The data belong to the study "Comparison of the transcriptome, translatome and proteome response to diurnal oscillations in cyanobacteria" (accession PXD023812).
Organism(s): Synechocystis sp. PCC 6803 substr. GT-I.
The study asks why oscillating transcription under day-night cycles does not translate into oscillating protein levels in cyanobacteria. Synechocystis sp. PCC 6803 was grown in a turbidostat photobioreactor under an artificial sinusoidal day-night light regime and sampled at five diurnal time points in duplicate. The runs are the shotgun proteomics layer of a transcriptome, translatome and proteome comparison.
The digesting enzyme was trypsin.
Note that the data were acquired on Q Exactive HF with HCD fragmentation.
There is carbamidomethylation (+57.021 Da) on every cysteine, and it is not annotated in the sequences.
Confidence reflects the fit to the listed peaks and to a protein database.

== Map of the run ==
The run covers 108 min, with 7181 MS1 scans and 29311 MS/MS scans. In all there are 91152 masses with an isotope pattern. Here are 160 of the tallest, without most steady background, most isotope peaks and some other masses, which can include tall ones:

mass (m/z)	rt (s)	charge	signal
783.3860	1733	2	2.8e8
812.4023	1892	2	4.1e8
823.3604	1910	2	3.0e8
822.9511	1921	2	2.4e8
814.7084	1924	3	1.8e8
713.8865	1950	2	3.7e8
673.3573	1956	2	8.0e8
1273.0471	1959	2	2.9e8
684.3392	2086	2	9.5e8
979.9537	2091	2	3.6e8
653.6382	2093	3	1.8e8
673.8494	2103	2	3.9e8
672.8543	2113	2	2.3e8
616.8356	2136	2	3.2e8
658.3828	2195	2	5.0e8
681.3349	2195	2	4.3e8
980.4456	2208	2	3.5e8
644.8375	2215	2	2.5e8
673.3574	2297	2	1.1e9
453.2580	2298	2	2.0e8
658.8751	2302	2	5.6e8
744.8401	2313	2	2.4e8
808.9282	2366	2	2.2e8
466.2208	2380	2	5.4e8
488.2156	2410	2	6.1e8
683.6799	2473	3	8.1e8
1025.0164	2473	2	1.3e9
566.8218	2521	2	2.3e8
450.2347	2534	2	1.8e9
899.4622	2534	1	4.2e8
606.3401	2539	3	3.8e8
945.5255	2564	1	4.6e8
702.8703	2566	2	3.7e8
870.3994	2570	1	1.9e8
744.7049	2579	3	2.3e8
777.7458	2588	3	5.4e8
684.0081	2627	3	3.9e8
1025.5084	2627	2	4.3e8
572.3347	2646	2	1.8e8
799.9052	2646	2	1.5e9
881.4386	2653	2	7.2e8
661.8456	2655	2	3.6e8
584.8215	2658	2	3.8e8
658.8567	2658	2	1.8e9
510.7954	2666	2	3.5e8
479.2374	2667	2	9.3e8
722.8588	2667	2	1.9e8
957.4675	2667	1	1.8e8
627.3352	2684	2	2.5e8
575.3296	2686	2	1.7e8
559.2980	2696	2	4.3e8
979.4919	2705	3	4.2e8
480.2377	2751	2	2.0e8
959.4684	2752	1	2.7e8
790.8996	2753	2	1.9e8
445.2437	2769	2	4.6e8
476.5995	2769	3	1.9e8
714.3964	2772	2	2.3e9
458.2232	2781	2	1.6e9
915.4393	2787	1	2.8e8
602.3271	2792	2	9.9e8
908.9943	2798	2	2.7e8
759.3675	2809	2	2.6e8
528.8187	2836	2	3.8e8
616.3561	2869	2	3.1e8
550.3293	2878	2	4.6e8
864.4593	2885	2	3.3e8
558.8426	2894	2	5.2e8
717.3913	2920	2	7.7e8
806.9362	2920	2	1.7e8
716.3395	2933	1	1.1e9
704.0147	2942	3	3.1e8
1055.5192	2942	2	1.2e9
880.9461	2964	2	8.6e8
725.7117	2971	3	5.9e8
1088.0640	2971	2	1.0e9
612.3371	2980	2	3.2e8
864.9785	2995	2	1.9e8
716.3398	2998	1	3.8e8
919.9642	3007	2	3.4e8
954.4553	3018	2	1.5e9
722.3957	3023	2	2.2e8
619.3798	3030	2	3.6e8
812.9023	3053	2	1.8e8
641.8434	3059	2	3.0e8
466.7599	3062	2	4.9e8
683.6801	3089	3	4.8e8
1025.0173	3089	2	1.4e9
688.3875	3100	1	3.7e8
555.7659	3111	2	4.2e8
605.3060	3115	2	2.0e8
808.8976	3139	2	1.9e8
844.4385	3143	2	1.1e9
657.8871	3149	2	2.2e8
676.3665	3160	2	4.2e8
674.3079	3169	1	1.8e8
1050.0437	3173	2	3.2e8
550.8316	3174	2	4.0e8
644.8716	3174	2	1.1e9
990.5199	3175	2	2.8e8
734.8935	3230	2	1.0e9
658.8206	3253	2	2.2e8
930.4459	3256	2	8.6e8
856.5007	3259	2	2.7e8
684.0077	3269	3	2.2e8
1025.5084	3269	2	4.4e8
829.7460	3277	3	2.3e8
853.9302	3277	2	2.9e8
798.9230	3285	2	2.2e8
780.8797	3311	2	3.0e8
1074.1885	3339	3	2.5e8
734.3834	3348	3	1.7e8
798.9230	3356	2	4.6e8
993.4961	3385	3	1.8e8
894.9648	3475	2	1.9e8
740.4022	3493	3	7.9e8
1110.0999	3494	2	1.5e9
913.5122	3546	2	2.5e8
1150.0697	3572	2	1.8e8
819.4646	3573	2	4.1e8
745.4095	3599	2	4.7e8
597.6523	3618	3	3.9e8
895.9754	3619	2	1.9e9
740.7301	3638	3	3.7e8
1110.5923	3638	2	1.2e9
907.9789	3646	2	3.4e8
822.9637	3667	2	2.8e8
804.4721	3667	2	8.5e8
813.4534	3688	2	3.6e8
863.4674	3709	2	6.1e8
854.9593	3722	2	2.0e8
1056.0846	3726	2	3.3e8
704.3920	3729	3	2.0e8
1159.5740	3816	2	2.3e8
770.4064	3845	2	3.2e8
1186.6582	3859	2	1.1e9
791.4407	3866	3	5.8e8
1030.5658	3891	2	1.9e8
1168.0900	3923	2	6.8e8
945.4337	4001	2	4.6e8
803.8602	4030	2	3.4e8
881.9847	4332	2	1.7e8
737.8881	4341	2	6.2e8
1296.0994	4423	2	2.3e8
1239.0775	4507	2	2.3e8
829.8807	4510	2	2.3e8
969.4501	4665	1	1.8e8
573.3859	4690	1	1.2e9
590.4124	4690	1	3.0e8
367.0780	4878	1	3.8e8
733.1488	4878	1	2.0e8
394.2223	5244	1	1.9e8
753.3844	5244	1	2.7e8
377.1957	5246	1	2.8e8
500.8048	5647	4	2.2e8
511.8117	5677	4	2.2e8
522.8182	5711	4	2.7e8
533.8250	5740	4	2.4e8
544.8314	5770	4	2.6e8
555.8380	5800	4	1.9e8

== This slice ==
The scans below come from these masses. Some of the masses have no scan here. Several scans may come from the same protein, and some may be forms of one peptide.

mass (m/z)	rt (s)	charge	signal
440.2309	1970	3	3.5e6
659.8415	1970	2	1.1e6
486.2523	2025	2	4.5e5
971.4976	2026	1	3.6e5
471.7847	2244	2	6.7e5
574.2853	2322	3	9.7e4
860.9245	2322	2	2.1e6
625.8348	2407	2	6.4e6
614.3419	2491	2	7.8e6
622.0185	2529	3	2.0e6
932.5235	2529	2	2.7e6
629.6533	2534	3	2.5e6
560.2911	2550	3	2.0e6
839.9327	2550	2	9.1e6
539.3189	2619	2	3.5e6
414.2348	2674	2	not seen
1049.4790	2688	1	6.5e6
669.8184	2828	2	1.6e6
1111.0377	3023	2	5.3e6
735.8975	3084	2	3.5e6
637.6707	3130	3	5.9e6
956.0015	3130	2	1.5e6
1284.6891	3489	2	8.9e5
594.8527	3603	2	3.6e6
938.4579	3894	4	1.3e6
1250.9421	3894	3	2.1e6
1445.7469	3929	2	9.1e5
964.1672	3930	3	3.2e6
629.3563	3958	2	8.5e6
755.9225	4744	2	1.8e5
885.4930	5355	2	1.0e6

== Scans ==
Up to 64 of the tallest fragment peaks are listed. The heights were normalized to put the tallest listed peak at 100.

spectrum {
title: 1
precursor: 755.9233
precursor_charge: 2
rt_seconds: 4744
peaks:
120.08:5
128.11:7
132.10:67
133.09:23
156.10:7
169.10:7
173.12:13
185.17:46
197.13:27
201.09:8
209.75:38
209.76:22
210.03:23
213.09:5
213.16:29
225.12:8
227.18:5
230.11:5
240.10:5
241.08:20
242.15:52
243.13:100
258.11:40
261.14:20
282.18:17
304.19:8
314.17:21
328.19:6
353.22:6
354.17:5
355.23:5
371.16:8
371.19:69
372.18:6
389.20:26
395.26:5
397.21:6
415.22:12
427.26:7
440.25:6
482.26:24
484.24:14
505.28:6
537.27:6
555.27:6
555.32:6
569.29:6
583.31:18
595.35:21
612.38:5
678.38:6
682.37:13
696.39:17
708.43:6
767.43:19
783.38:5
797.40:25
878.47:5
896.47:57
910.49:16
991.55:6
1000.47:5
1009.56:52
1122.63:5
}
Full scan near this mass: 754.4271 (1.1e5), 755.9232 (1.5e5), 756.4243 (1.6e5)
Peak assignments: 243.13 (y2-H2O) | 371.19 (y3-H2O) | 132.10 (y1) | 896.47 (b9) | 242.15 (IQ internal) | 1009.56 (b10) | 185.17 (a2) | 258.11 (QE internal) | 213.16 (b2) | 389.20 (y3) | 482.26 (PALAE internal) | 314.17 (LAE internal) | 595.35 (PALAEI internal) | 261.14 (y2) | 767.43 (b8) | 583.31 (b6) | 282.18 (PAL internal) | 696.39 (b7) | 415.22 (b4) | 371.16 (DSPA internal) | 201.09 (AE internal) | 427.26 (LAEI internal) | 169.10 (PA internal) | 555.32 (a6) | 353.22 (PALA internal) | 991.55 (b10-H2O) | 328.19 (b3) | 372.18 (y3-NH3) | 397.21 (b4-H2O) | 678.38 (b7-H2O) | 230.11 (QE-CO internal) | 227.18 (II internal) | 1122.63 (b11) | 240.10 (QE-H2O internal) | 878.47 (b9-H2O) | 355.23 (IIQ internal)
Interpretation: IVDSPALAEIIQEL
P(correct): 0.99

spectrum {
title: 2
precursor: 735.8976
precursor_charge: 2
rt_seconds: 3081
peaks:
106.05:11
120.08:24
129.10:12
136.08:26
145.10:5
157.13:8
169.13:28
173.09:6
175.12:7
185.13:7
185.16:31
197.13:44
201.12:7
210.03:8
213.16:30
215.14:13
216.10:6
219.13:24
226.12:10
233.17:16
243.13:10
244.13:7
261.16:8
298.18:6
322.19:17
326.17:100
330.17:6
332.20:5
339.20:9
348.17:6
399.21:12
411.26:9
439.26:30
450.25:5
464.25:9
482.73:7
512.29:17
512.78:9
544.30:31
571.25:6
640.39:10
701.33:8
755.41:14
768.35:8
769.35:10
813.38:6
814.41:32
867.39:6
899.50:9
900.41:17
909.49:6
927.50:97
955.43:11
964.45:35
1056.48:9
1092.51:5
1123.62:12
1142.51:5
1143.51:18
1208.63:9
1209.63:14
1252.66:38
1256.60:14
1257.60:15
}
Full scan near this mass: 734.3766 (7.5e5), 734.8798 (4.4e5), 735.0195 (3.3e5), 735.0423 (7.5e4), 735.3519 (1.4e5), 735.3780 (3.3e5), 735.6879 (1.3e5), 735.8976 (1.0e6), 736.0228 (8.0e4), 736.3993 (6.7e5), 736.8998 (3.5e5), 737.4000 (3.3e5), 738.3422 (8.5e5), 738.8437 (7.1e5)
Peak assignments: 326.17 (PVE internal) | 927.50 (b9) | 1252.66 (b12) | 814.41 (b8) | 544.30 (y5) | 439.26 (IPVE internal) | 219.13 (y2) | 512.29 (PGMII internal) | 1123.62 (b11) | 399.21 (PGMI internal) | 106.05 (y1) | 899.50 (a9) | 512.78 (b10++) | 464.25 (b9++) | 701.33 (b7) | 201.12 (y2-H2O) | 909.49 (b9-H2O) | 348.17 (y3) | 173.09 (b2) | 330.17 (y3-H2O) | 145.10 (a2)
Interpretation: TADKPGMIIPVEIS
P(correct): 0.99

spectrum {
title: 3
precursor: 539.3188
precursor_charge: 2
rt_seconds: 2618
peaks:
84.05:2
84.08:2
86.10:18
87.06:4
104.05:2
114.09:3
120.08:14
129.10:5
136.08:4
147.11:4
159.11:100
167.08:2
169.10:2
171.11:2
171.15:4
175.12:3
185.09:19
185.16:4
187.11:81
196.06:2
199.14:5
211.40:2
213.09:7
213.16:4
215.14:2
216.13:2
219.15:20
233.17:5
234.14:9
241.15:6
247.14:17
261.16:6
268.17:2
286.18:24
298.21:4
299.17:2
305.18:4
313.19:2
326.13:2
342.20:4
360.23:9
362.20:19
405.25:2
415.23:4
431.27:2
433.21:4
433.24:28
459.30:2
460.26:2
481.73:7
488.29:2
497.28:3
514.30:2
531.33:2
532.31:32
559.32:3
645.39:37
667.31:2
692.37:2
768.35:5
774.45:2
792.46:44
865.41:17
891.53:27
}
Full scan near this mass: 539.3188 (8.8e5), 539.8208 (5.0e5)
Peak assignments: 159.11 (a2) | 187.11 (b2) | 792.46 (y8) | 645.39 (b6) | 532.31 (y6) | 433.24 (b4) | 891.53 (y9) | 286.18 (b3) | 219.15 (VF-CO internal) | 362.20 (y4) | 86.10 (imm. L/I) | 247.14 (VF internal) | 120.08 (imm. F) | 360.23 (VFL internal) | 234.14 (y2) | 261.16 (FL internal) | 233.17 (FL-CO internal) | 199.14 (VV internal) | 129.10 (y1-H2O) | 147.11 (y1) | 213.16 (LV internal) | 305.18 (y3) | 171.15 (VV-CO internal) | 185.16 (LV-CO internal) | 415.23 (b4-H2O) | 84.08 (imm. K-NH3) | 216.13 (y2-H2O) | 431.27 (FLVA internal) | 171.11 (VA internal) | 268.17 (b3-H2O) | 299.17 (VAGA internal) | 405.25 (a4) | 774.45 (y8-H2O) | 169.10 (b2-H2O) | 459.30 (VVFL internal) | 514.30 (y6-H2O)
Interpretation: SVVFLVAGASK
P(correct): 0.99

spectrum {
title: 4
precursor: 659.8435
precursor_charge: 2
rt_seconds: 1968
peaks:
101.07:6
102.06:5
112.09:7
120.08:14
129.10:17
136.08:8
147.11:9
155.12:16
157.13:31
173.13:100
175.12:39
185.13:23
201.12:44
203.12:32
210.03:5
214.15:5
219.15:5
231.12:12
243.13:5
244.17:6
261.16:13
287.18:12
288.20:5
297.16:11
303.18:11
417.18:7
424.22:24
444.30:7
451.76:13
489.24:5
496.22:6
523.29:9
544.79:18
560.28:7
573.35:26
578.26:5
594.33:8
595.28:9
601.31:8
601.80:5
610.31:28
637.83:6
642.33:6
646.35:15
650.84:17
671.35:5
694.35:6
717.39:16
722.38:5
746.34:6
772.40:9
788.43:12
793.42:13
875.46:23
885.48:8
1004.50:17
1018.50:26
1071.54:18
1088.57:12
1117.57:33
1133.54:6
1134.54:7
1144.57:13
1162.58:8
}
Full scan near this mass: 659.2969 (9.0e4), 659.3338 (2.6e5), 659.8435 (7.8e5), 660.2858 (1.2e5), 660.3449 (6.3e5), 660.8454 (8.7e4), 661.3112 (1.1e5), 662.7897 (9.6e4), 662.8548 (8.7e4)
Peak assignments: 175.12 (y1) | 203.12 (a2) | 610.31 (y10++) | 573.35 (y4) | 544.79 (y9++) | 1071.54 (y9-NH3) | 650.84 (precursor-H2O++) | 451.76 (y7++) | 1144.57 (b10) | 1088.57 (y9) | 231.12 (b2) | 772.40 (y6-NH3) | 601.31 (y10-H2O++) | 885.48 (y7-NH3) | 112.09 (imm. R-NH3) | 417.18 (b4) | 444.30 (y3) | 746.34 (b7) | 102.06 (imm. E) | 601.80 (y10-NH3++) | 671.35 (y5-NH3)
Interpretation: VMGELTDELRR
P(correct): 0.99

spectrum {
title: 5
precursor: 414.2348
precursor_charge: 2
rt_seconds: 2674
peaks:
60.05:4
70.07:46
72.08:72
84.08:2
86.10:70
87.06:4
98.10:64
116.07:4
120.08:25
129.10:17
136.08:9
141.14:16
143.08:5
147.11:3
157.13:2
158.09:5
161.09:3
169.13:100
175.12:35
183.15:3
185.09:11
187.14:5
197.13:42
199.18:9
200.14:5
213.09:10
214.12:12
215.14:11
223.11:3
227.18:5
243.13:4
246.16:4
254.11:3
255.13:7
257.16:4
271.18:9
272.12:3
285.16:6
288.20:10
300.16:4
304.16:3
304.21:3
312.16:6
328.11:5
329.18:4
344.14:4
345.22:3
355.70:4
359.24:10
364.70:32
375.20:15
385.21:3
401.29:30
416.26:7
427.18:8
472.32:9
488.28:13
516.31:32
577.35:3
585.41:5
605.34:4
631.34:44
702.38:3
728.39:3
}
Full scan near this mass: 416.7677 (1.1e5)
Peak assignments: 169.13 (a2) | 72.08 (imm. V) | 86.10 (imm. L/I) | 98.10 (a1) | 631.34 (y5) | 197.13 (b2) | 175.12 (y1) | 516.31 (y4) | 401.29 (y3) | 288.20 (y2) | 271.18 (y2-NH3) | 199.18 (IL-CO internal) | 427.18 (b4) | 312.16 (b3) | 158.09 (y1-NH3) | 227.18 (IL internal) | 344.14 (DDI internal) | 702.38 (y6)
Interpretation: (+26)-VADDILR
P(correct): 0.80

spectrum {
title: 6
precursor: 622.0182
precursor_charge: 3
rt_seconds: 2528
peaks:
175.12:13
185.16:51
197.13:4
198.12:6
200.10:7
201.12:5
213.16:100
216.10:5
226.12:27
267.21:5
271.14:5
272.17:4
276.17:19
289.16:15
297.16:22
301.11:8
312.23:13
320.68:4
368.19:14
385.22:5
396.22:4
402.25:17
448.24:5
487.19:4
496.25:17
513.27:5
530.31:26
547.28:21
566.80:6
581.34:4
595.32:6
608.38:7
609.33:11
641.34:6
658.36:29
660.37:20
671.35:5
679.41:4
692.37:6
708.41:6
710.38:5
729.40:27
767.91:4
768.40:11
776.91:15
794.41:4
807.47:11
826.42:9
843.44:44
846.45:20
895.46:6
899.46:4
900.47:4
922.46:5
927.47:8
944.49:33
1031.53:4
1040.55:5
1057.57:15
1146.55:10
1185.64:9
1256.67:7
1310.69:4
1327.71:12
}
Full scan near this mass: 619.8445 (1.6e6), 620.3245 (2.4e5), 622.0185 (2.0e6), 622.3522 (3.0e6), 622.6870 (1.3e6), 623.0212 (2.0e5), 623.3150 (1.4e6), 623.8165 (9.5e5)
Peak assignments: 213.16 (b2) | 185.16 (a2) | 843.44 (y7) | 944.49 (y8) | 658.36 (y5) | 729.40 (y6) | 226.12 (PQ internal) | 530.31 (y4) | 297.16 (PQA internal) | 402.25 (y3) | 496.25 (PQAAQ internal) | 1057.57 (y9) | 289.16 (y2) | 776.91 (y14++) | 368.19 (PQAA internal) | 312.23 (b3) | 175.12 (y1) | 1327.71 (y12) | 807.47 (b8) | 768.40 (y14-NH3++) | 609.33 (PQAAQL internal) | 1185.64 (y10) | 826.42 (y7-NH3) | 927.47 (y8-NH3) | 200.10 (QA internal) | 1256.67 (y11) | 608.38 (b6) | 198.12 (PQ-CO internal) | 641.34 (y5-NH3) | 1040.55 (y9-NH3) | 216.10 (TN internal) | 513.27 (y4-NH3) | 271.14 (QAA internal) | 385.22 (y3-NH3) | 767.91 (y14-H2O++) | 679.41 (b7) | 1310.69 (y12-NH3) | 197.13 (VP internal) | 396.22 (VPQA internal)
Interpretation: VLVPQAAQLTNAQQLNR
P(correct): 0.99

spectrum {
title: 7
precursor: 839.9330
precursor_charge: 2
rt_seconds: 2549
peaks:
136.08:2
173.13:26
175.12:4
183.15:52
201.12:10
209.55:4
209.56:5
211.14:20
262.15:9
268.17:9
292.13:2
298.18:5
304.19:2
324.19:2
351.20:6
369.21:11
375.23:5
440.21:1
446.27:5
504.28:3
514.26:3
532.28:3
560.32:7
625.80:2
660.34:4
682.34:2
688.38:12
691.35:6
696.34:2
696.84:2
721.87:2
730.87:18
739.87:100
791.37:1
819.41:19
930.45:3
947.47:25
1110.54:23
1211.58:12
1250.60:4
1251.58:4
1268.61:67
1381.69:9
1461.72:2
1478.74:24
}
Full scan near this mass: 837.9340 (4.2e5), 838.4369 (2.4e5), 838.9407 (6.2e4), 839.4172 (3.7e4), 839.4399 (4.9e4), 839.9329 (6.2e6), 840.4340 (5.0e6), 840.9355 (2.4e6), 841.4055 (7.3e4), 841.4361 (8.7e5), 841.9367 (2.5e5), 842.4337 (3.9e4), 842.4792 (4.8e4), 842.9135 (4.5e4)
Peak assignments: 739.87 (y13++) | 1268.61 (y11) | 183.15 (PI-CO internal) | 173.13 (a2) | 947.47 (y8) | 1478.74 (y13) | 1110.54 (y9) | 211.14 (PI internal) | 819.41 (y7) | 730.87 (y13-H2O++) | 1211.58 (y10) | 688.38 (y6) | 369.21 (PIGT internal) | 201.12 (b2) | 1381.69 (y12) | 268.17 (PIG internal) | 262.15 (y2) | 560.32 (y5) | 691.35 (y12++) | 446.27 (y4) | 298.18 (b3) | 375.23 (y3) | 660.34 (PIGTYQ internal) | 175.12 (y1) | 1251.58 (y11-NH3) | 1250.60 (y11-H2O) | 930.45 (y8-NH3) | 532.28 (PIGTY internal) | 136.08 (imm. Y) | 1461.72 (y13-NH3) | 292.13 (YQ internal) | 682.34 (y12-H2O++) | 625.80 (y11-H2O++)
Interpretation: TVPIGTYQMQNALSR
P(correct): 0.99

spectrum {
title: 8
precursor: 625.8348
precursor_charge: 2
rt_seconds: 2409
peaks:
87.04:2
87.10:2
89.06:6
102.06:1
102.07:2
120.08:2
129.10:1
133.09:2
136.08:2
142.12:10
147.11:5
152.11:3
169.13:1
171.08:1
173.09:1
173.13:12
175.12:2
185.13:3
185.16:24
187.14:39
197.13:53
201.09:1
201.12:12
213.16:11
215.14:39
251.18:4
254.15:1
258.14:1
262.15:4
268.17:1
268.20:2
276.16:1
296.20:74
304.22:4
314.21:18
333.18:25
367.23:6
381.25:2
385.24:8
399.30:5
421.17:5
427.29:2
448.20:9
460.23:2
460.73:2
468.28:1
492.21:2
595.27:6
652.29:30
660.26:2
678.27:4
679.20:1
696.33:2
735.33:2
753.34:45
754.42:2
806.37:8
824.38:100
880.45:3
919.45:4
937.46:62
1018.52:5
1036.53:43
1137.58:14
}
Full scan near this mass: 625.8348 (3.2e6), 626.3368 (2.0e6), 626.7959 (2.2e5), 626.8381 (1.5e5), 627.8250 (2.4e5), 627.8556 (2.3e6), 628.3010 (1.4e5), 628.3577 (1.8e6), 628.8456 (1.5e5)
Peak assignments: 824.38 (y8) | 296.20 (b3-H2O) | 937.46 (y9) | 197.13 (b2-H2O) | 753.34 (y7) | 1036.53 (y10) | 215.14 (b2) | 187.14 (a2) | 652.29 (y6) | 333.18 (y3) | 185.16 (VI-CO internal) | 314.21 (b3) | 1137.58 (y11) | 173.13 (TV-CO internal) | 201.12 (TV internal) | 213.16 (VI internal) | 448.20 (y4) | 385.24 (TVIA internal) | 806.37 (y8-H2O) | 595.27 (y5) | 399.30 (a4) | 147.11 (y1) | 1018.52 (y10-H2O) | 421.17 (TGFN(deam) internal) | 919.45 (y9-H2O) | 185.13 (IA internal) | 460.73 (y9-H2O++ isotope) | 460.23 (y9-H2O++) | 735.33 (y7-H2O) | 427.29 (b4) | 120.08 (imm. F) | 276.16 (y2) | 102.06 (imm. E) | 173.09 (AT internal) | 129.10 (y1-H2O) | 258.14 (y2-H2O)
Interpretation: ITVIATGFN(deam)GEK
P(correct): 0.99

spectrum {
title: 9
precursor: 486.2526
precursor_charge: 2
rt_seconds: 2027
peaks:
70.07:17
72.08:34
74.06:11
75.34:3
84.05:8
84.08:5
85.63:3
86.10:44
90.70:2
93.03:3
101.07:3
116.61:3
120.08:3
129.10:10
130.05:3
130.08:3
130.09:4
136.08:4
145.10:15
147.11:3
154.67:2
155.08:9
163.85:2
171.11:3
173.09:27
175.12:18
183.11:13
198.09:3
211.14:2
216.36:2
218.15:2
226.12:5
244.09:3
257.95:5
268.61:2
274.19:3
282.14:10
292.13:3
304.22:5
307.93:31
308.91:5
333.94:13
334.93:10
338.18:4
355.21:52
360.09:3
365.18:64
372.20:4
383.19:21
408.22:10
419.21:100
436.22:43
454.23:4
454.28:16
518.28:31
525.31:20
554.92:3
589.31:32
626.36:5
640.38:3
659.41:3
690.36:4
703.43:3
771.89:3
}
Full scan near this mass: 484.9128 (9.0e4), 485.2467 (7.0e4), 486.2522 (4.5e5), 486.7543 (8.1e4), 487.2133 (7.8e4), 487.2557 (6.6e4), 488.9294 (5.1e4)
Peak assignments: 419.21 (y3) | 365.18 (b4-H2O) | 355.21 (y3-CH4SO) | 436.22 (b5-H2O) | 72.08 (imm. V) | 589.31 (y5) | 518.28 (y4) | 173.09 (AT internal) | 383.19 (b4) | 525.31 (y5-CH4SO) | 175.12 (y1) | 70.07 (imm. P) | 454.28 (y4-CH4SO) | 145.10 (AT-CO internal) | 183.11 (a2) | 74.06 (imm. T) | 282.14 (b3) | 155.08 (AT-H2O internal) | 84.05 (a1) | 626.36 (y6-CH4SO) | 690.36 (y6) | 454.23 (b5) | 372.20 (y7-H2O++) | 171.11 (VA internal) | 101.07 (imm. Q)
Interpretation: (pyro)-QVATAVPM(ox)R
P(correct): 0.99

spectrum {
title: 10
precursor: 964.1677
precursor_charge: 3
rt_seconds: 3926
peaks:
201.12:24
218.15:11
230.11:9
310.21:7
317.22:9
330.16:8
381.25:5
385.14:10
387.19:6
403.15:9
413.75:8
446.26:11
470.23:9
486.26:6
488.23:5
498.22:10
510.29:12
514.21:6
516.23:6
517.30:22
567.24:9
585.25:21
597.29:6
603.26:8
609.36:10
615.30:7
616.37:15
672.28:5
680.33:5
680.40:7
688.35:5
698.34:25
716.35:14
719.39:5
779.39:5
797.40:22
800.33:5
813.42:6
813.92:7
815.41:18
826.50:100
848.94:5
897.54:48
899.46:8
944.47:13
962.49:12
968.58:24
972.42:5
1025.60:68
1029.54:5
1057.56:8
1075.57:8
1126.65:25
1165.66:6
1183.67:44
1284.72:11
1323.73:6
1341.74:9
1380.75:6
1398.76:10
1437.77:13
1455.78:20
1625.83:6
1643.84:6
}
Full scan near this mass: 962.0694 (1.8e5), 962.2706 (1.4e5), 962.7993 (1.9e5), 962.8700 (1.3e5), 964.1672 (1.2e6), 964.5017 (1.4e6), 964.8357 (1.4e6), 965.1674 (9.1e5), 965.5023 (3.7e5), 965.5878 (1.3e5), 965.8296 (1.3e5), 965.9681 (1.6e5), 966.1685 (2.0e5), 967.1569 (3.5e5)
Peak assignments: 826.50 (y8) | 1025.60 (y11) | 897.54 (y9) | 1183.67 (y13) | 698.34 (b7-H2O) | 1126.65 (y12) | 201.12 (b2) | 968.58 (y10) | 517.30 (y5) | 797.40 (b8-H2O) | 585.25 (b6-H2O) | 1455.78 (y17) | 815.41 (b8) | 616.37 (y6) | 716.35 (b7) | 944.47 (b9-H2O) | 1437.77 (y17-H2O) | 962.49 (b9) | 510.29 (PIVAE internal) | 446.26 (y4) | 1284.72 (y14) | 218.15 (y2) | 1398.76 (y16) | 609.36 (PIVAEV internal) | 317.22 (y3) | 1341.74 (y15) | 470.23 (b5-H2O) | 230.11 (TAG internal) | 403.15 (EGTD internal) | 413.75 (y8++) | 1057.56 (b10-H2O) | 603.26 (b6) | 330.16 (b3) | 899.46 (y21-H2O++) | 1075.57 (b10) | 310.21 (PIV internal) | 813.92 (y19-H2O++ isotope) | 1625.83 (y19-H2O) | 1165.66 (y13-H2O) | 387.19 (b4) | 1643.84 (y19) | 1380.75 (y16-H2O) | 813.42 (y19-H2O++) | 1323.73 (y15-H2O) | 848.94 (y20-H2O++) | 1029.54 (y23-H2O++) | 381.25 (APIV internal) | 488.23 (b5) | 688.35 (a7) | 719.39 (y17-H2O++)
Interpretation: SLEGTDLVFITAGMGGGTGTGAAPIVAEVAK
P(correct): 0.99

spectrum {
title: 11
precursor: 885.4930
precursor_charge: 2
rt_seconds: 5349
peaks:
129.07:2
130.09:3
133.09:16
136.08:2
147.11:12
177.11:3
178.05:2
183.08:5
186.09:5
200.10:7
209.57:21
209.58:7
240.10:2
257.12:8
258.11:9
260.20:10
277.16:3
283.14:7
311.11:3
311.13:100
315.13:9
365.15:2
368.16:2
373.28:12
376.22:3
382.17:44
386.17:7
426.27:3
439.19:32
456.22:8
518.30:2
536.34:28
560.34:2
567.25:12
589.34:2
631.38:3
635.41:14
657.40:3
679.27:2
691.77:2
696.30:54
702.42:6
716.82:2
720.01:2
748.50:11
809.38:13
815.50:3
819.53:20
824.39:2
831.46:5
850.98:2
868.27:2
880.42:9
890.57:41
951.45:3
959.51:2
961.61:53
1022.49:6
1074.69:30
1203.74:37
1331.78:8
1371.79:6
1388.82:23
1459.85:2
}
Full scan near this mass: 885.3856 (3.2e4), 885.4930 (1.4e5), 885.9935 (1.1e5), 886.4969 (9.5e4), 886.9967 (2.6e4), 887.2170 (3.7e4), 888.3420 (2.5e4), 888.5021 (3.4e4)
Peak assignments: 311.13 (b3) | 696.30 (b7) | 961.61 (y9) | 382.17 (b4) | 890.57 (y8) | 1203.74 (y11) | 439.19 (b5) | 1074.69 (y10) | 536.34 (y4) | 1388.82 (y13) | 819.53 (y7) | 635.41 (y5) | 809.38 (b8) | 567.25 (b6) | 147.11 (y1) | 373.28 (y3) | 748.50 (y6) | 260.20 (y2) | 315.13 (GQE internal) | 880.42 (b9) | 258.11 (QE internal) | 1331.78 (y12) | 257.12 (QAG internal) | 283.14 (a3) | 200.10 (AQ internal) | 386.17 (AGQE internal) | 1371.79 (y13-NH3) | 1022.49 (b11) | 186.09 (GQ internal) | 183.08 (b2) | 657.40 (y12-H2O++) | 376.22 (LVY internal) | 951.45 (b10) | 130.09 (y1-NH3) | 277.16 (YL internal) | 365.15 (b4-NH3) | 1459.85 (y14) | 129.07 (AG internal) | 240.10 (QE-H2O internal) | 136.08 (imm. Y) | 679.27 (b7-NH3)
Interpretation: (pyro)-QAQAGQELAAALVYLLK
P(correct): 0.99

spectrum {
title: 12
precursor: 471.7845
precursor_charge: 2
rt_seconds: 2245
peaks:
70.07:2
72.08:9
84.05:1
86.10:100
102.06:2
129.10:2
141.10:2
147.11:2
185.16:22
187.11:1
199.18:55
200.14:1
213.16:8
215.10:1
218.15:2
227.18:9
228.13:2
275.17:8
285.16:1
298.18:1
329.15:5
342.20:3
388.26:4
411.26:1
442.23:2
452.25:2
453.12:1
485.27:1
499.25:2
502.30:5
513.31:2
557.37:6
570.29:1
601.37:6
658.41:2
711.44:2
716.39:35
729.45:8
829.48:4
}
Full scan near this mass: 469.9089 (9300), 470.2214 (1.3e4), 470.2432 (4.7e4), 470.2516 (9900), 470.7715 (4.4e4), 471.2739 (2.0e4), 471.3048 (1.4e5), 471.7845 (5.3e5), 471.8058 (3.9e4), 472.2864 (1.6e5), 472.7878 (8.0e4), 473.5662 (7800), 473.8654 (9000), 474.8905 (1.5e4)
Peak assignments: 86.10 (imm. L/I) | 199.18 (a2) | 716.39 (y7) | 227.18 (b2) | 72.08 (imm. V) | 275.17 (y3) | 601.37 (y6) | 329.15 (DVN internal) | 502.30 (y5) | 388.26 (y4) | 829.48 (y8) | 342.20 (b3) | 147.11 (y1) | 129.10 (y1-H2O) | 442.23 (IDVN internal) | 218.15 (y2) | 228.13 (NL internal) | 215.10 (DV internal) | 200.14 (y2-H2O) | 285.16 (NLG internal) | 485.27 (y5-NH3) | 187.11 (DV-CO internal)
Interpretation: LIDVNLGAK
P(correct): 0.99

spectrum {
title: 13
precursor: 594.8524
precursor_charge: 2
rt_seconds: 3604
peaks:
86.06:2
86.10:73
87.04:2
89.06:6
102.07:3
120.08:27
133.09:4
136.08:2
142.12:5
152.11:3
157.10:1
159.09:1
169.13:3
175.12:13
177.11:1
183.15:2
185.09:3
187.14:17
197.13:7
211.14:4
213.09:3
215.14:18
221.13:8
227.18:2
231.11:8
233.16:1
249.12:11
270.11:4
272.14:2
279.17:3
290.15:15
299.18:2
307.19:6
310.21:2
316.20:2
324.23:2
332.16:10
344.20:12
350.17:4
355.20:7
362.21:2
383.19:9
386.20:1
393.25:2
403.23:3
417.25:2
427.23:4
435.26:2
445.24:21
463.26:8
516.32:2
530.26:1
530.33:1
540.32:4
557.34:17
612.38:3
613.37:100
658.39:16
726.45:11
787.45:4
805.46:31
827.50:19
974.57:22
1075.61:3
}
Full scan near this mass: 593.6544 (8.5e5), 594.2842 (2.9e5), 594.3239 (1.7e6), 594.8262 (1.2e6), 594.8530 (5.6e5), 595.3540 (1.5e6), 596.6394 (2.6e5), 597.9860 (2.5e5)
Peak assignments: 613.37 (y5) | 86.10 (imm. L/I) | 120.08 (imm. F) | 974.57 (y8) | 445.24 (b4-H2O) | 827.50 (y7) | 215.14 (b2) | 187.14 (a2) | 290.15 (y2) | 175.12 (y1) | 344.20 (b3-H2O) | 726.45 (y6) | 249.12 (TF internal) | 332.16 (TFT-H2O internal) | 231.11 (TF-H2O internal) | 221.13 (TF-CO internal) | 463.26 (b4) | 197.13 (b2-H2O) | 307.19 (y5++) | 350.17 (TFT internal) | 211.14 (IP internal) | 1075.61 (y9) | 403.23 (y3) | 362.21 (b3) | 183.15 (IP-CO internal) | 516.32 (y4) | 272.14 (y2-H2O) | 227.18 (LI internal) | 435.26 (a4) | 324.23 (IPL internal) | 386.20 (y3-NH3)
Interpretation: LTFTIPLIN(deam)R
P(correct): 0.99

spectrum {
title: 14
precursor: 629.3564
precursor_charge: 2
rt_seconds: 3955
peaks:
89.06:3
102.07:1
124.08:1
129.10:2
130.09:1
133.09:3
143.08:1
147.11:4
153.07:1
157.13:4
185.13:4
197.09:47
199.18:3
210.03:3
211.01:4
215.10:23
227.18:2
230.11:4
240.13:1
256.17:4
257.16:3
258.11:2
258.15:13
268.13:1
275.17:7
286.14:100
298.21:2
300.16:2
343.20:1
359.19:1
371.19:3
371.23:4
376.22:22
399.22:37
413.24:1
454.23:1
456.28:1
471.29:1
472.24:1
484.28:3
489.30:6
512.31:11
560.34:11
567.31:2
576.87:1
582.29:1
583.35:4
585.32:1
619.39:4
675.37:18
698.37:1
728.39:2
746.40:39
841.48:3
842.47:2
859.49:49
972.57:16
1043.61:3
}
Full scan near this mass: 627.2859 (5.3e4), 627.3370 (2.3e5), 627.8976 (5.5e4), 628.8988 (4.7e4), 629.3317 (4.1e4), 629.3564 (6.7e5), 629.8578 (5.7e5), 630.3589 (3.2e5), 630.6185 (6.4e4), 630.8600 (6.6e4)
Peak assignments: 286.14 (b3) | 859.49 (y8) | 197.09 (b2-H2O) | 746.40 (y7) | 399.22 (b4) | 215.10 (b2) | 376.22 (y3) | 675.37 (y6) | 972.57 (y9) | 258.15 (a3) | 560.34 (y5) | 512.31 (b5) | 275.17 (y2) | 489.30 (y4) | 147.11 (y1) | 371.23 (a4) | 230.11 (TQ internal) | 583.35 (b6) | 185.13 (AI internal) | 256.17 (AAI internal) | 157.13 (AI-CO internal) | 371.19 (LADA internal) | 1043.61 (y10) | 257.16 (y2-H2O) | 199.18 (IL-CO internal) | 841.48 (y8-H2O) | 728.39 (y7-H2O) | 227.18 (IL internal) | 300.16 (LAD internal) | 129.10 (y1-H2O) | 258.11 (ADA internal) | 298.21 (AIL internal) | 268.13 (b3-H2O) | 143.08 (AA internal) | 130.09 (y1-NH3) | 471.29 (y4-H2O) | 359.19 (y3-NH3) | 343.20 (LTQ internal) | 698.37 (b7) | 413.24 (ILAD internal)
Interpretation: (ac)-TAAILADALTQK
P(correct): 0.99

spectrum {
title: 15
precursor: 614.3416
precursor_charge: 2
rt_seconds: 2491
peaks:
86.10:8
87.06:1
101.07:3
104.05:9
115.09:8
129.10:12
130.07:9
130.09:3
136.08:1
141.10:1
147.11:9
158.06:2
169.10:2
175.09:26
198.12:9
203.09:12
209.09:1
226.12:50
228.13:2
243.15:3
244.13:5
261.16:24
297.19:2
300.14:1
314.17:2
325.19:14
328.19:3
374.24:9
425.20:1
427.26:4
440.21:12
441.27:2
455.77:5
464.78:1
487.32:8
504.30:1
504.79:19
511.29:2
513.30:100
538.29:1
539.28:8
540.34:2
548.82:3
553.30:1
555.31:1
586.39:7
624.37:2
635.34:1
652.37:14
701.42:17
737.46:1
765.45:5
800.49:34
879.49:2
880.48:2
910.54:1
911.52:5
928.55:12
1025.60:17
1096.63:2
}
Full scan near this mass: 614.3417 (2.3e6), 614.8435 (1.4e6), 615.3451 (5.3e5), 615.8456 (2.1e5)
Peak assignments: 513.30 (y9++) | 226.12 (PQ internal) | 800.49 (y7) | 175.09 (a2) | 261.16 (y2) | 504.79 (y9-NH3++) | 1025.60 (y9) | 701.42 (y6) | 325.19 (PQV internal) | 652.37 (PQVDVL internal) | 928.55 (y8) | 203.09 (b2) | 129.10 (y1-H2O) | 440.21 (PQVD internal) | 198.12 (PQ-CO internal) | 104.05 (imm. M) | 147.11 (y1) | 374.24 (y3) | 539.28 (PQVDV internal) | 86.10 (imm. L/I) | 487.32 (y4) | 586.39 (y5) | 911.52 (y8-NH3) | 244.13 (y2-NH3) | 455.77 (y8-H2O++) | 427.26 (VDVL internal) | 130.09 (y1-NH3) | 328.19 (DVL internal) | 243.15 (y2-H2O) | 101.07 (imm. Q) | 548.82 (y10++) | 441.27 (DVLI internal) | 228.13 (QV internal) | 314.17 (VDV internal) | 1096.63 (y10) | 169.10 (AP internal) | 87.06 (imm. N) | 141.10 (AP-CO internal) | 464.78 (y8++) | 300.14 (b3) | 910.54 (y8-H2O) | 504.30 (y9-H2O++)
Interpretation: MAPQVDVLINK
P(correct): 0.99

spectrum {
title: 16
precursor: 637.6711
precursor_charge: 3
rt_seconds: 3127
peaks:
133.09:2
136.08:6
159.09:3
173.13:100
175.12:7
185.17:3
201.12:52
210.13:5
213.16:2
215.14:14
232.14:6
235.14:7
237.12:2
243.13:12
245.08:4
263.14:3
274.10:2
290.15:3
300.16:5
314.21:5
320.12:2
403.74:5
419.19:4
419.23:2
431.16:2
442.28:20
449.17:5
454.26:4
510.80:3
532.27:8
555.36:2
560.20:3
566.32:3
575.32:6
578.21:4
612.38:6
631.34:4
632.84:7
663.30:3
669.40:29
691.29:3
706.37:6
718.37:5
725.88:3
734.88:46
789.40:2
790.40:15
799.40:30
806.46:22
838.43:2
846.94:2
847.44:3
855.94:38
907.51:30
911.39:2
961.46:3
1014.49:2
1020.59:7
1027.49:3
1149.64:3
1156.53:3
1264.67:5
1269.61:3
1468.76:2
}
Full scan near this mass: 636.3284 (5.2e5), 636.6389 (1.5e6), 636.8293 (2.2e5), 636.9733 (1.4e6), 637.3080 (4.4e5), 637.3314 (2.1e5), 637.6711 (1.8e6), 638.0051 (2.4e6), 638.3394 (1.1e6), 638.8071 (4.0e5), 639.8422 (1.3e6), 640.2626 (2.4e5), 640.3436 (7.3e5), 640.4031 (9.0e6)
Peak assignments: 173.13 (a2) | 201.12 (b2) | 734.88 (y14++) | 855.94 (y16++) | 799.40 (y15++) | 907.51 (y9) | 669.40 (y7) | 806.46 (y8) | 442.28 (y4) | 790.40 (y15-H2O++) | 215.14 (IT internal) | 243.13 (IE internal) | 175.12 (y1) | 632.84 (y12++) | 1020.59 (y10) | 612.38 (y6) | 575.32 (y11++) | 232.14 (y2) | 706.37 (y13++) | 449.17 (EGFD internal) | 314.21 (b3) | 403.74 (y8++) | 1264.67 (y12) | 300.16 (IEG internal) | 245.08 (DE internal) | 454.26 (y9++) | 1149.64 (y11) | 185.17 (VI-CO internal) | 510.80 (y10++) | 566.32 (y11-H2O++) | 847.44 (y16-NH3++) | 725.88 (y14-H2O++) | 320.12 (GFD internal) | 1468.76 (y14) | 213.16 (VI internal) | 555.36 (y5) | 846.94 (y16-H2O++)
Interpretation: TVIEGFDEITHGGLPIGR
P(correct): 0.99
Probable second peptide in the scan: YVTYATFTGDASVLEDR (3+, m/z 636.64): 263.14 (b2) | 290.15 (y2) | 419.19 (y3) | 532.27 (y4) | 631.34 (y5) | 718.37 (y6) | 789.40 (y7) | 961.46 (y9)

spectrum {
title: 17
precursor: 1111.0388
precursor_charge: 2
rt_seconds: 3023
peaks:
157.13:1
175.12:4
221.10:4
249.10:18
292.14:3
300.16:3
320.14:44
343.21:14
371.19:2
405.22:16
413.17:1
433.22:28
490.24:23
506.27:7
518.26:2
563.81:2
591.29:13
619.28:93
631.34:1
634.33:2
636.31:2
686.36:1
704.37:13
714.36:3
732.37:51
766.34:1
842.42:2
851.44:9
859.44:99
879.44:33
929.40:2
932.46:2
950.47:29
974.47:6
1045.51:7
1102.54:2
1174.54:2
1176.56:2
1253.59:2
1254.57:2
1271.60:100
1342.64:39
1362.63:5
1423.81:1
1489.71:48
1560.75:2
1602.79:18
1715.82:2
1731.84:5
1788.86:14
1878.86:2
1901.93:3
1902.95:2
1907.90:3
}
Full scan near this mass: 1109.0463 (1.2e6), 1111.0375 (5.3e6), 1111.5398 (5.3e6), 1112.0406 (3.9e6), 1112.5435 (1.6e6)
Peak assignments: 1271.60 (y11) | 859.44 (y7) | 619.28 (b6) | 732.37 (b7) | 1489.71 (y13) | 320.14 (b3) | 1342.64 (y12) | 879.44 (b8) | 950.47 (b9) | 433.22 (b4) | 490.24 (b5) | 249.10 (b2) | 1602.79 (y14) | 405.22 (a4) | 343.21 (y3) | 1788.86 (y16) | 591.29 (a6) | 704.37 (a7) | 851.44 (a8) | 506.27 (y4) | 1045.51 (y9) | 974.47 (y8) | 1362.63 (b13) | 1731.84 (y15) | 221.10 (a2) | 175.12 (y1) | 292.14 (a3) | 1901.93 (y17) | 300.16 (LGE internal) | 714.36 (b7-H2O) | 1174.54 (y10) | 1254.57 (y11-NH3) | 634.33 (y5) | 932.46 (b9-H2O) | 371.19 (ALGE internal) | 1176.56 (b11) | 842.42 (y7-NH3) | 636.31 (y11++) | 1253.59 (y11-H2O) | 1715.82 (b16) | 1878.86 (b17) | 413.17 (PEAD internal)
Interpretation: (pyro)-QHALGEIFAPEADPQQYPAR
P(correct): 0.99

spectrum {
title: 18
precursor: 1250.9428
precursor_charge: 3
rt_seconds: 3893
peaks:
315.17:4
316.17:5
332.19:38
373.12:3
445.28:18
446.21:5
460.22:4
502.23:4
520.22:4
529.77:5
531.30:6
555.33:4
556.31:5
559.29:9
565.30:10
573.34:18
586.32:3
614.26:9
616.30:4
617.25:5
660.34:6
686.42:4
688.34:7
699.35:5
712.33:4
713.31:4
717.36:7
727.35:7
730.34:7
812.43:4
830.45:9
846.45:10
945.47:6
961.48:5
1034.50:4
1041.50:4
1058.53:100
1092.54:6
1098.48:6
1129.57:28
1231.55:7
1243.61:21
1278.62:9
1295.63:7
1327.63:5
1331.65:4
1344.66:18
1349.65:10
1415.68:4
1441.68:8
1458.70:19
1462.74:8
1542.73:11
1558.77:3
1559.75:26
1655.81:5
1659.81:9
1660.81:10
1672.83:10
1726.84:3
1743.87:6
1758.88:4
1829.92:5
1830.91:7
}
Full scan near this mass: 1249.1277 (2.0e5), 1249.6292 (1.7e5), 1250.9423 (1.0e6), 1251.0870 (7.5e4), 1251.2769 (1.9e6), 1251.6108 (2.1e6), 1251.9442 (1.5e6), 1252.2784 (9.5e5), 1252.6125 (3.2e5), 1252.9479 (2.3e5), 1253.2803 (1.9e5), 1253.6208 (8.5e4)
Peak assignments: 1058.53 (y9) | 332.19 (y3) | 1129.57 (y10) | 1559.75 (y14) | 1243.61 (y11) | 1458.70 (y13) | 445.28 (y4) | 573.34 (y5) | 1344.66 (y12) | 1542.73 (y14-NH3) | 846.45 (y7) | 1349.65 (b13) | 1660.81 (b16-NH3) | 1672.83 (y15) | 559.29 (b6) | 830.45 (b9) | 1278.62 (b12) | 1659.81 (b16-H2O) | 614.26 (PDCIQ internal) | 1441.68 (y13-NH3) | 1462.74 (b14) | 717.36 (b8) | 727.35 (PDCIQI internal) | 1743.87 (y16) | 1092.54 (b11) | 531.30 (a6) | 945.47 (b10) | 660.34 (b7) | 556.31 (y5-NH3) | 316.17 (b3) | 699.35 (b8-H2O) | 1327.63 (y12-NH3) | 529.77 (y9++) | 961.48 (y8) | 1655.81 (y15-NH3) | 686.42 (y6) | 315.17 (y3-NH3) | 1041.50 (y9-NH3) | 520.22 (DFWA internal) | 460.22 (b5) | 812.43 (b9-H2O) | 1331.65 (b13-H2O) | 1558.77 (b15-H2O) | 1726.84 (y16-NH3) | 373.12 (PDC internal)
Interpretation: MIASGVTGIDFWAINTDSQALTNTNAPDCIQIGQK
P(correct): 0.99

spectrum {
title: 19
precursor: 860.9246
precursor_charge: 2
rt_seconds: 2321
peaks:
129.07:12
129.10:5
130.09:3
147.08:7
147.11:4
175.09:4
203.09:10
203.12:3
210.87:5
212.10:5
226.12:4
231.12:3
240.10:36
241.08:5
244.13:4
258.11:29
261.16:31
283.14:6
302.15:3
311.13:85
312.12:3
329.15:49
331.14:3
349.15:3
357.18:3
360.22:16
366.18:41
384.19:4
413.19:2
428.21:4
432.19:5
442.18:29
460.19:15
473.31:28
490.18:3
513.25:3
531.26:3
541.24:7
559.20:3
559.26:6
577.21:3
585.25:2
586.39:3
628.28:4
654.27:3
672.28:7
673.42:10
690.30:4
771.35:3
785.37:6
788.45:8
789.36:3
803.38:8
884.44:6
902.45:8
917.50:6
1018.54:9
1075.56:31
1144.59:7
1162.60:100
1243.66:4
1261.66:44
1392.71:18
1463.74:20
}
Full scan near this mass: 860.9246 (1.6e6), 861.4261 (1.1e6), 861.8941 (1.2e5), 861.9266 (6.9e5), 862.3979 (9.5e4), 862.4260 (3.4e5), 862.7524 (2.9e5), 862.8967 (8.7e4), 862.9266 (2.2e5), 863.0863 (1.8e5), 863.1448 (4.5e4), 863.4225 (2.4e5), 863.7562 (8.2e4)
Peak assignments: 1162.60 (y11) | 311.13 (b3-H2O) | 329.15 (b3) | 1261.66 (y12) | 240.10 (b2-H2O) | 1075.56 (y10) | 261.16 (y2) | 258.11 (b2) | 442.18 (b4-H2O) | 473.31 (y4) | 1463.74 (y14) | 1392.71 (y13) | 360.22 (y3) | 460.19 (b4) | 203.09 (AM internal) | 673.42 (y6) | 1018.54 (y9) | 788.45 (y7) | 1144.59 (y11-H2O) | 541.24 (b5-H2O) | 559.26 (b5) | 917.50 (y8) | 129.10 (y1-H2O) | 241.08 (b2-NH3) | 432.19 (a4) | 1243.66 (y12-H2O) | 147.11 (y1) | 175.09 (AM-CO internal) | 244.13 (y2-NH3) | 628.28 (b6-H2O) | 586.39 (y5) | 531.26 (a5) | 302.15 (AMV internal) | 203.12 (MV-CO internal) | 312.12 (b3-NH3) | 130.09 (y1-NH3) | 331.14 (QAM internal) | 231.12 (MV internal)
Interpretation: EQAMVSGTEDSILVNK
P(correct): 0.99

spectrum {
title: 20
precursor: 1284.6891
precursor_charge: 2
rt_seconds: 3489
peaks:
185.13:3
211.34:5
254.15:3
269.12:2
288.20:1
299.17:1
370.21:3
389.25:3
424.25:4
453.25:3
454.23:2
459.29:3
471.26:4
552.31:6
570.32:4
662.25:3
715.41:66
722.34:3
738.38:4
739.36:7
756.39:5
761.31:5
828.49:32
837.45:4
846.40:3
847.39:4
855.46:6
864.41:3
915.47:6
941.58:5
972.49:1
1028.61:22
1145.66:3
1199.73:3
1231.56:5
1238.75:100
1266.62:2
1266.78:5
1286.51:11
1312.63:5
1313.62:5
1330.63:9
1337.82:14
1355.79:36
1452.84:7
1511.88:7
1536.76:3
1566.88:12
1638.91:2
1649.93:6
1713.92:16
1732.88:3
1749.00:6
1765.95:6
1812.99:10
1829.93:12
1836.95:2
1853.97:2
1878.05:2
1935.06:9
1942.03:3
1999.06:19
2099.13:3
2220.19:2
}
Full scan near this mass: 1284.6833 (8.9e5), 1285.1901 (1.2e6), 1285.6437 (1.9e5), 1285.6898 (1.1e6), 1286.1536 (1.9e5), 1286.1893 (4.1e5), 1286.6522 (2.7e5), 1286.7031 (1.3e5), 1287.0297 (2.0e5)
Peak assignments: 1238.75 (y11) | 715.41 (y6) | 828.49 (y7) | 1028.61 (y9) | 1999.06 (y18) | 1713.92 (y15) | 1337.82 (y12) | 1566.88 (y14) | 1812.99 (y16) | 1330.63 (b13) | 1935.06 (y18-CH4SO) | 739.36 (b8-NH3) | 1452.84 (y13) | 1649.93 (y15-CH4SO) | 552.31 (b6-H2O) | 855.46 (b9) | 1749.00 (y16-CH4SO) | 1231.56 (b12) | 941.58 (y8) | 756.39 (b8) | 1312.63 (b13-H2O) | 738.38 (b8-H2O) | 837.45 (b9-H2O) | 570.32 (b6) | 471.26 (b5) | 185.13 (b2) | 370.21 (b4) | 389.25 (y3) | 1942.03 (y17) | 453.25 (b5-H2O) | 454.23 (b5-NH3) | 1836.95 (b18-NH3) | 1853.97 (b18) | 288.20 (y2) | 299.17 (LGQ internal)
Interpretation: ALGQTVGEVM(ox)NDVPISILPTQTLR
P(correct): 0.99

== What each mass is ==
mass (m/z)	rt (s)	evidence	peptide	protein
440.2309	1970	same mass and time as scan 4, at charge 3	VMGELTDELRR	pilM
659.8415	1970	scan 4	VMGELTDELRR	pilM
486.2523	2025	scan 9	(pyro)-QVATAVPM(ox)R	pilM
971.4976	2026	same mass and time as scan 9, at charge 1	(pyro)-QVATAVPM(ox)R	pilM
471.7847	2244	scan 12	LIDVNLGAK	slr0076
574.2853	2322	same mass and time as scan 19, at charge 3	EQAMVSGTEDSILVNK	slr0076
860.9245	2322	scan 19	EQAMVSGTEDSILVNK	slr0076
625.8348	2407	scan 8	ITVIATGFN(deam)GEK	ftsZ
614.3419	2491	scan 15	MAPQVDVLINK	pgl
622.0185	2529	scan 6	VLVPQAAQLTNAQQLNR	slr0076
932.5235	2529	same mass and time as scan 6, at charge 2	VLVPQAAQLTNAQQLNR	slr0076
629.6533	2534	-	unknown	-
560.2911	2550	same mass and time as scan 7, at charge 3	TVPIGTYQMQNALSR	pilM
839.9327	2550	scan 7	TVPIGTYQMQNALSR	pilM
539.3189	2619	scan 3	SVVFLVAGASK	pgl
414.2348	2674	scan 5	(+26)-VADDILR (uncertain)	ftsZ, if the peptide is right
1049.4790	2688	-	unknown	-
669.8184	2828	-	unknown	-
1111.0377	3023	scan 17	(pyro)-QHALGEIFAPEADPQQYPAR	pgl
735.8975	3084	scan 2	TADKPGMIIPVEIS	rplK
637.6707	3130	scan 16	TVIEGFDEITHGGLPIGR	kaiC1
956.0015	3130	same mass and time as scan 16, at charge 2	TVIEGFDEITHGGLPIGR	kaiC1
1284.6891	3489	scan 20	ALGQTVGEVM(ox)NDVPISILPTQTLR	guaB
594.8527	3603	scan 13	LTFTIPLIN(deam)R	pgl
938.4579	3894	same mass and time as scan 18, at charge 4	MIASGVTGIDFWAINTDSQALTNTNAPDCIQIGQK	ftsZ
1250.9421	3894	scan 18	MIASGVTGIDFWAINTDSQALTNTNAPDCIQIGQK	ftsZ
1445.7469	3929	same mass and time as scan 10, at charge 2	SLEGTDLVFITAGMGGGTGTGAAPIVAEVAK	ftsZ
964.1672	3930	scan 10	SLEGTDLVFITAGMGGGTGTGAAPIVAEVAK	ftsZ
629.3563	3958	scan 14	(ac)-TAAILADALTQK	slr0076
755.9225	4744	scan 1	IVDSPALAEIIQEL	pilM
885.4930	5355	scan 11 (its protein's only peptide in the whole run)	(pyro)-QAQAGQELAAALVYLLK	Ssr0657 protein (P74434) (rests on one peptide)

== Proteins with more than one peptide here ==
- Scans 1, 4, 7 and 9: 4 peptides of Membrane protein (pilM, P74186). These scans cover residues 57-70, 80-88, 223-237 and 280-290 of its 367 residues.
- Scans 3, 13, 15 and 17: 4 peptides of 6-phosphogluconolactonase (pgl, P74618). These scans cover residues 1-11, 176-185 and 188-218 of its 240 residues.
- Scans 6, 12, 14 and 19: 4 peptides of Iron-sulfur cluster assembly SufBD family protein slr0076 (slr0076, Q55792). These scans cover residues 2-13, 28-43, 277-285 and 351-367 of its 453 residues.
- Scans 8, 10 and 18: 3 peptides of Cell division protein FtsZ (ftsZ, P73456). These scans cover residues 85-119, 147-177 and 363-374 of its 430 residues. Scan 5 may belong here too.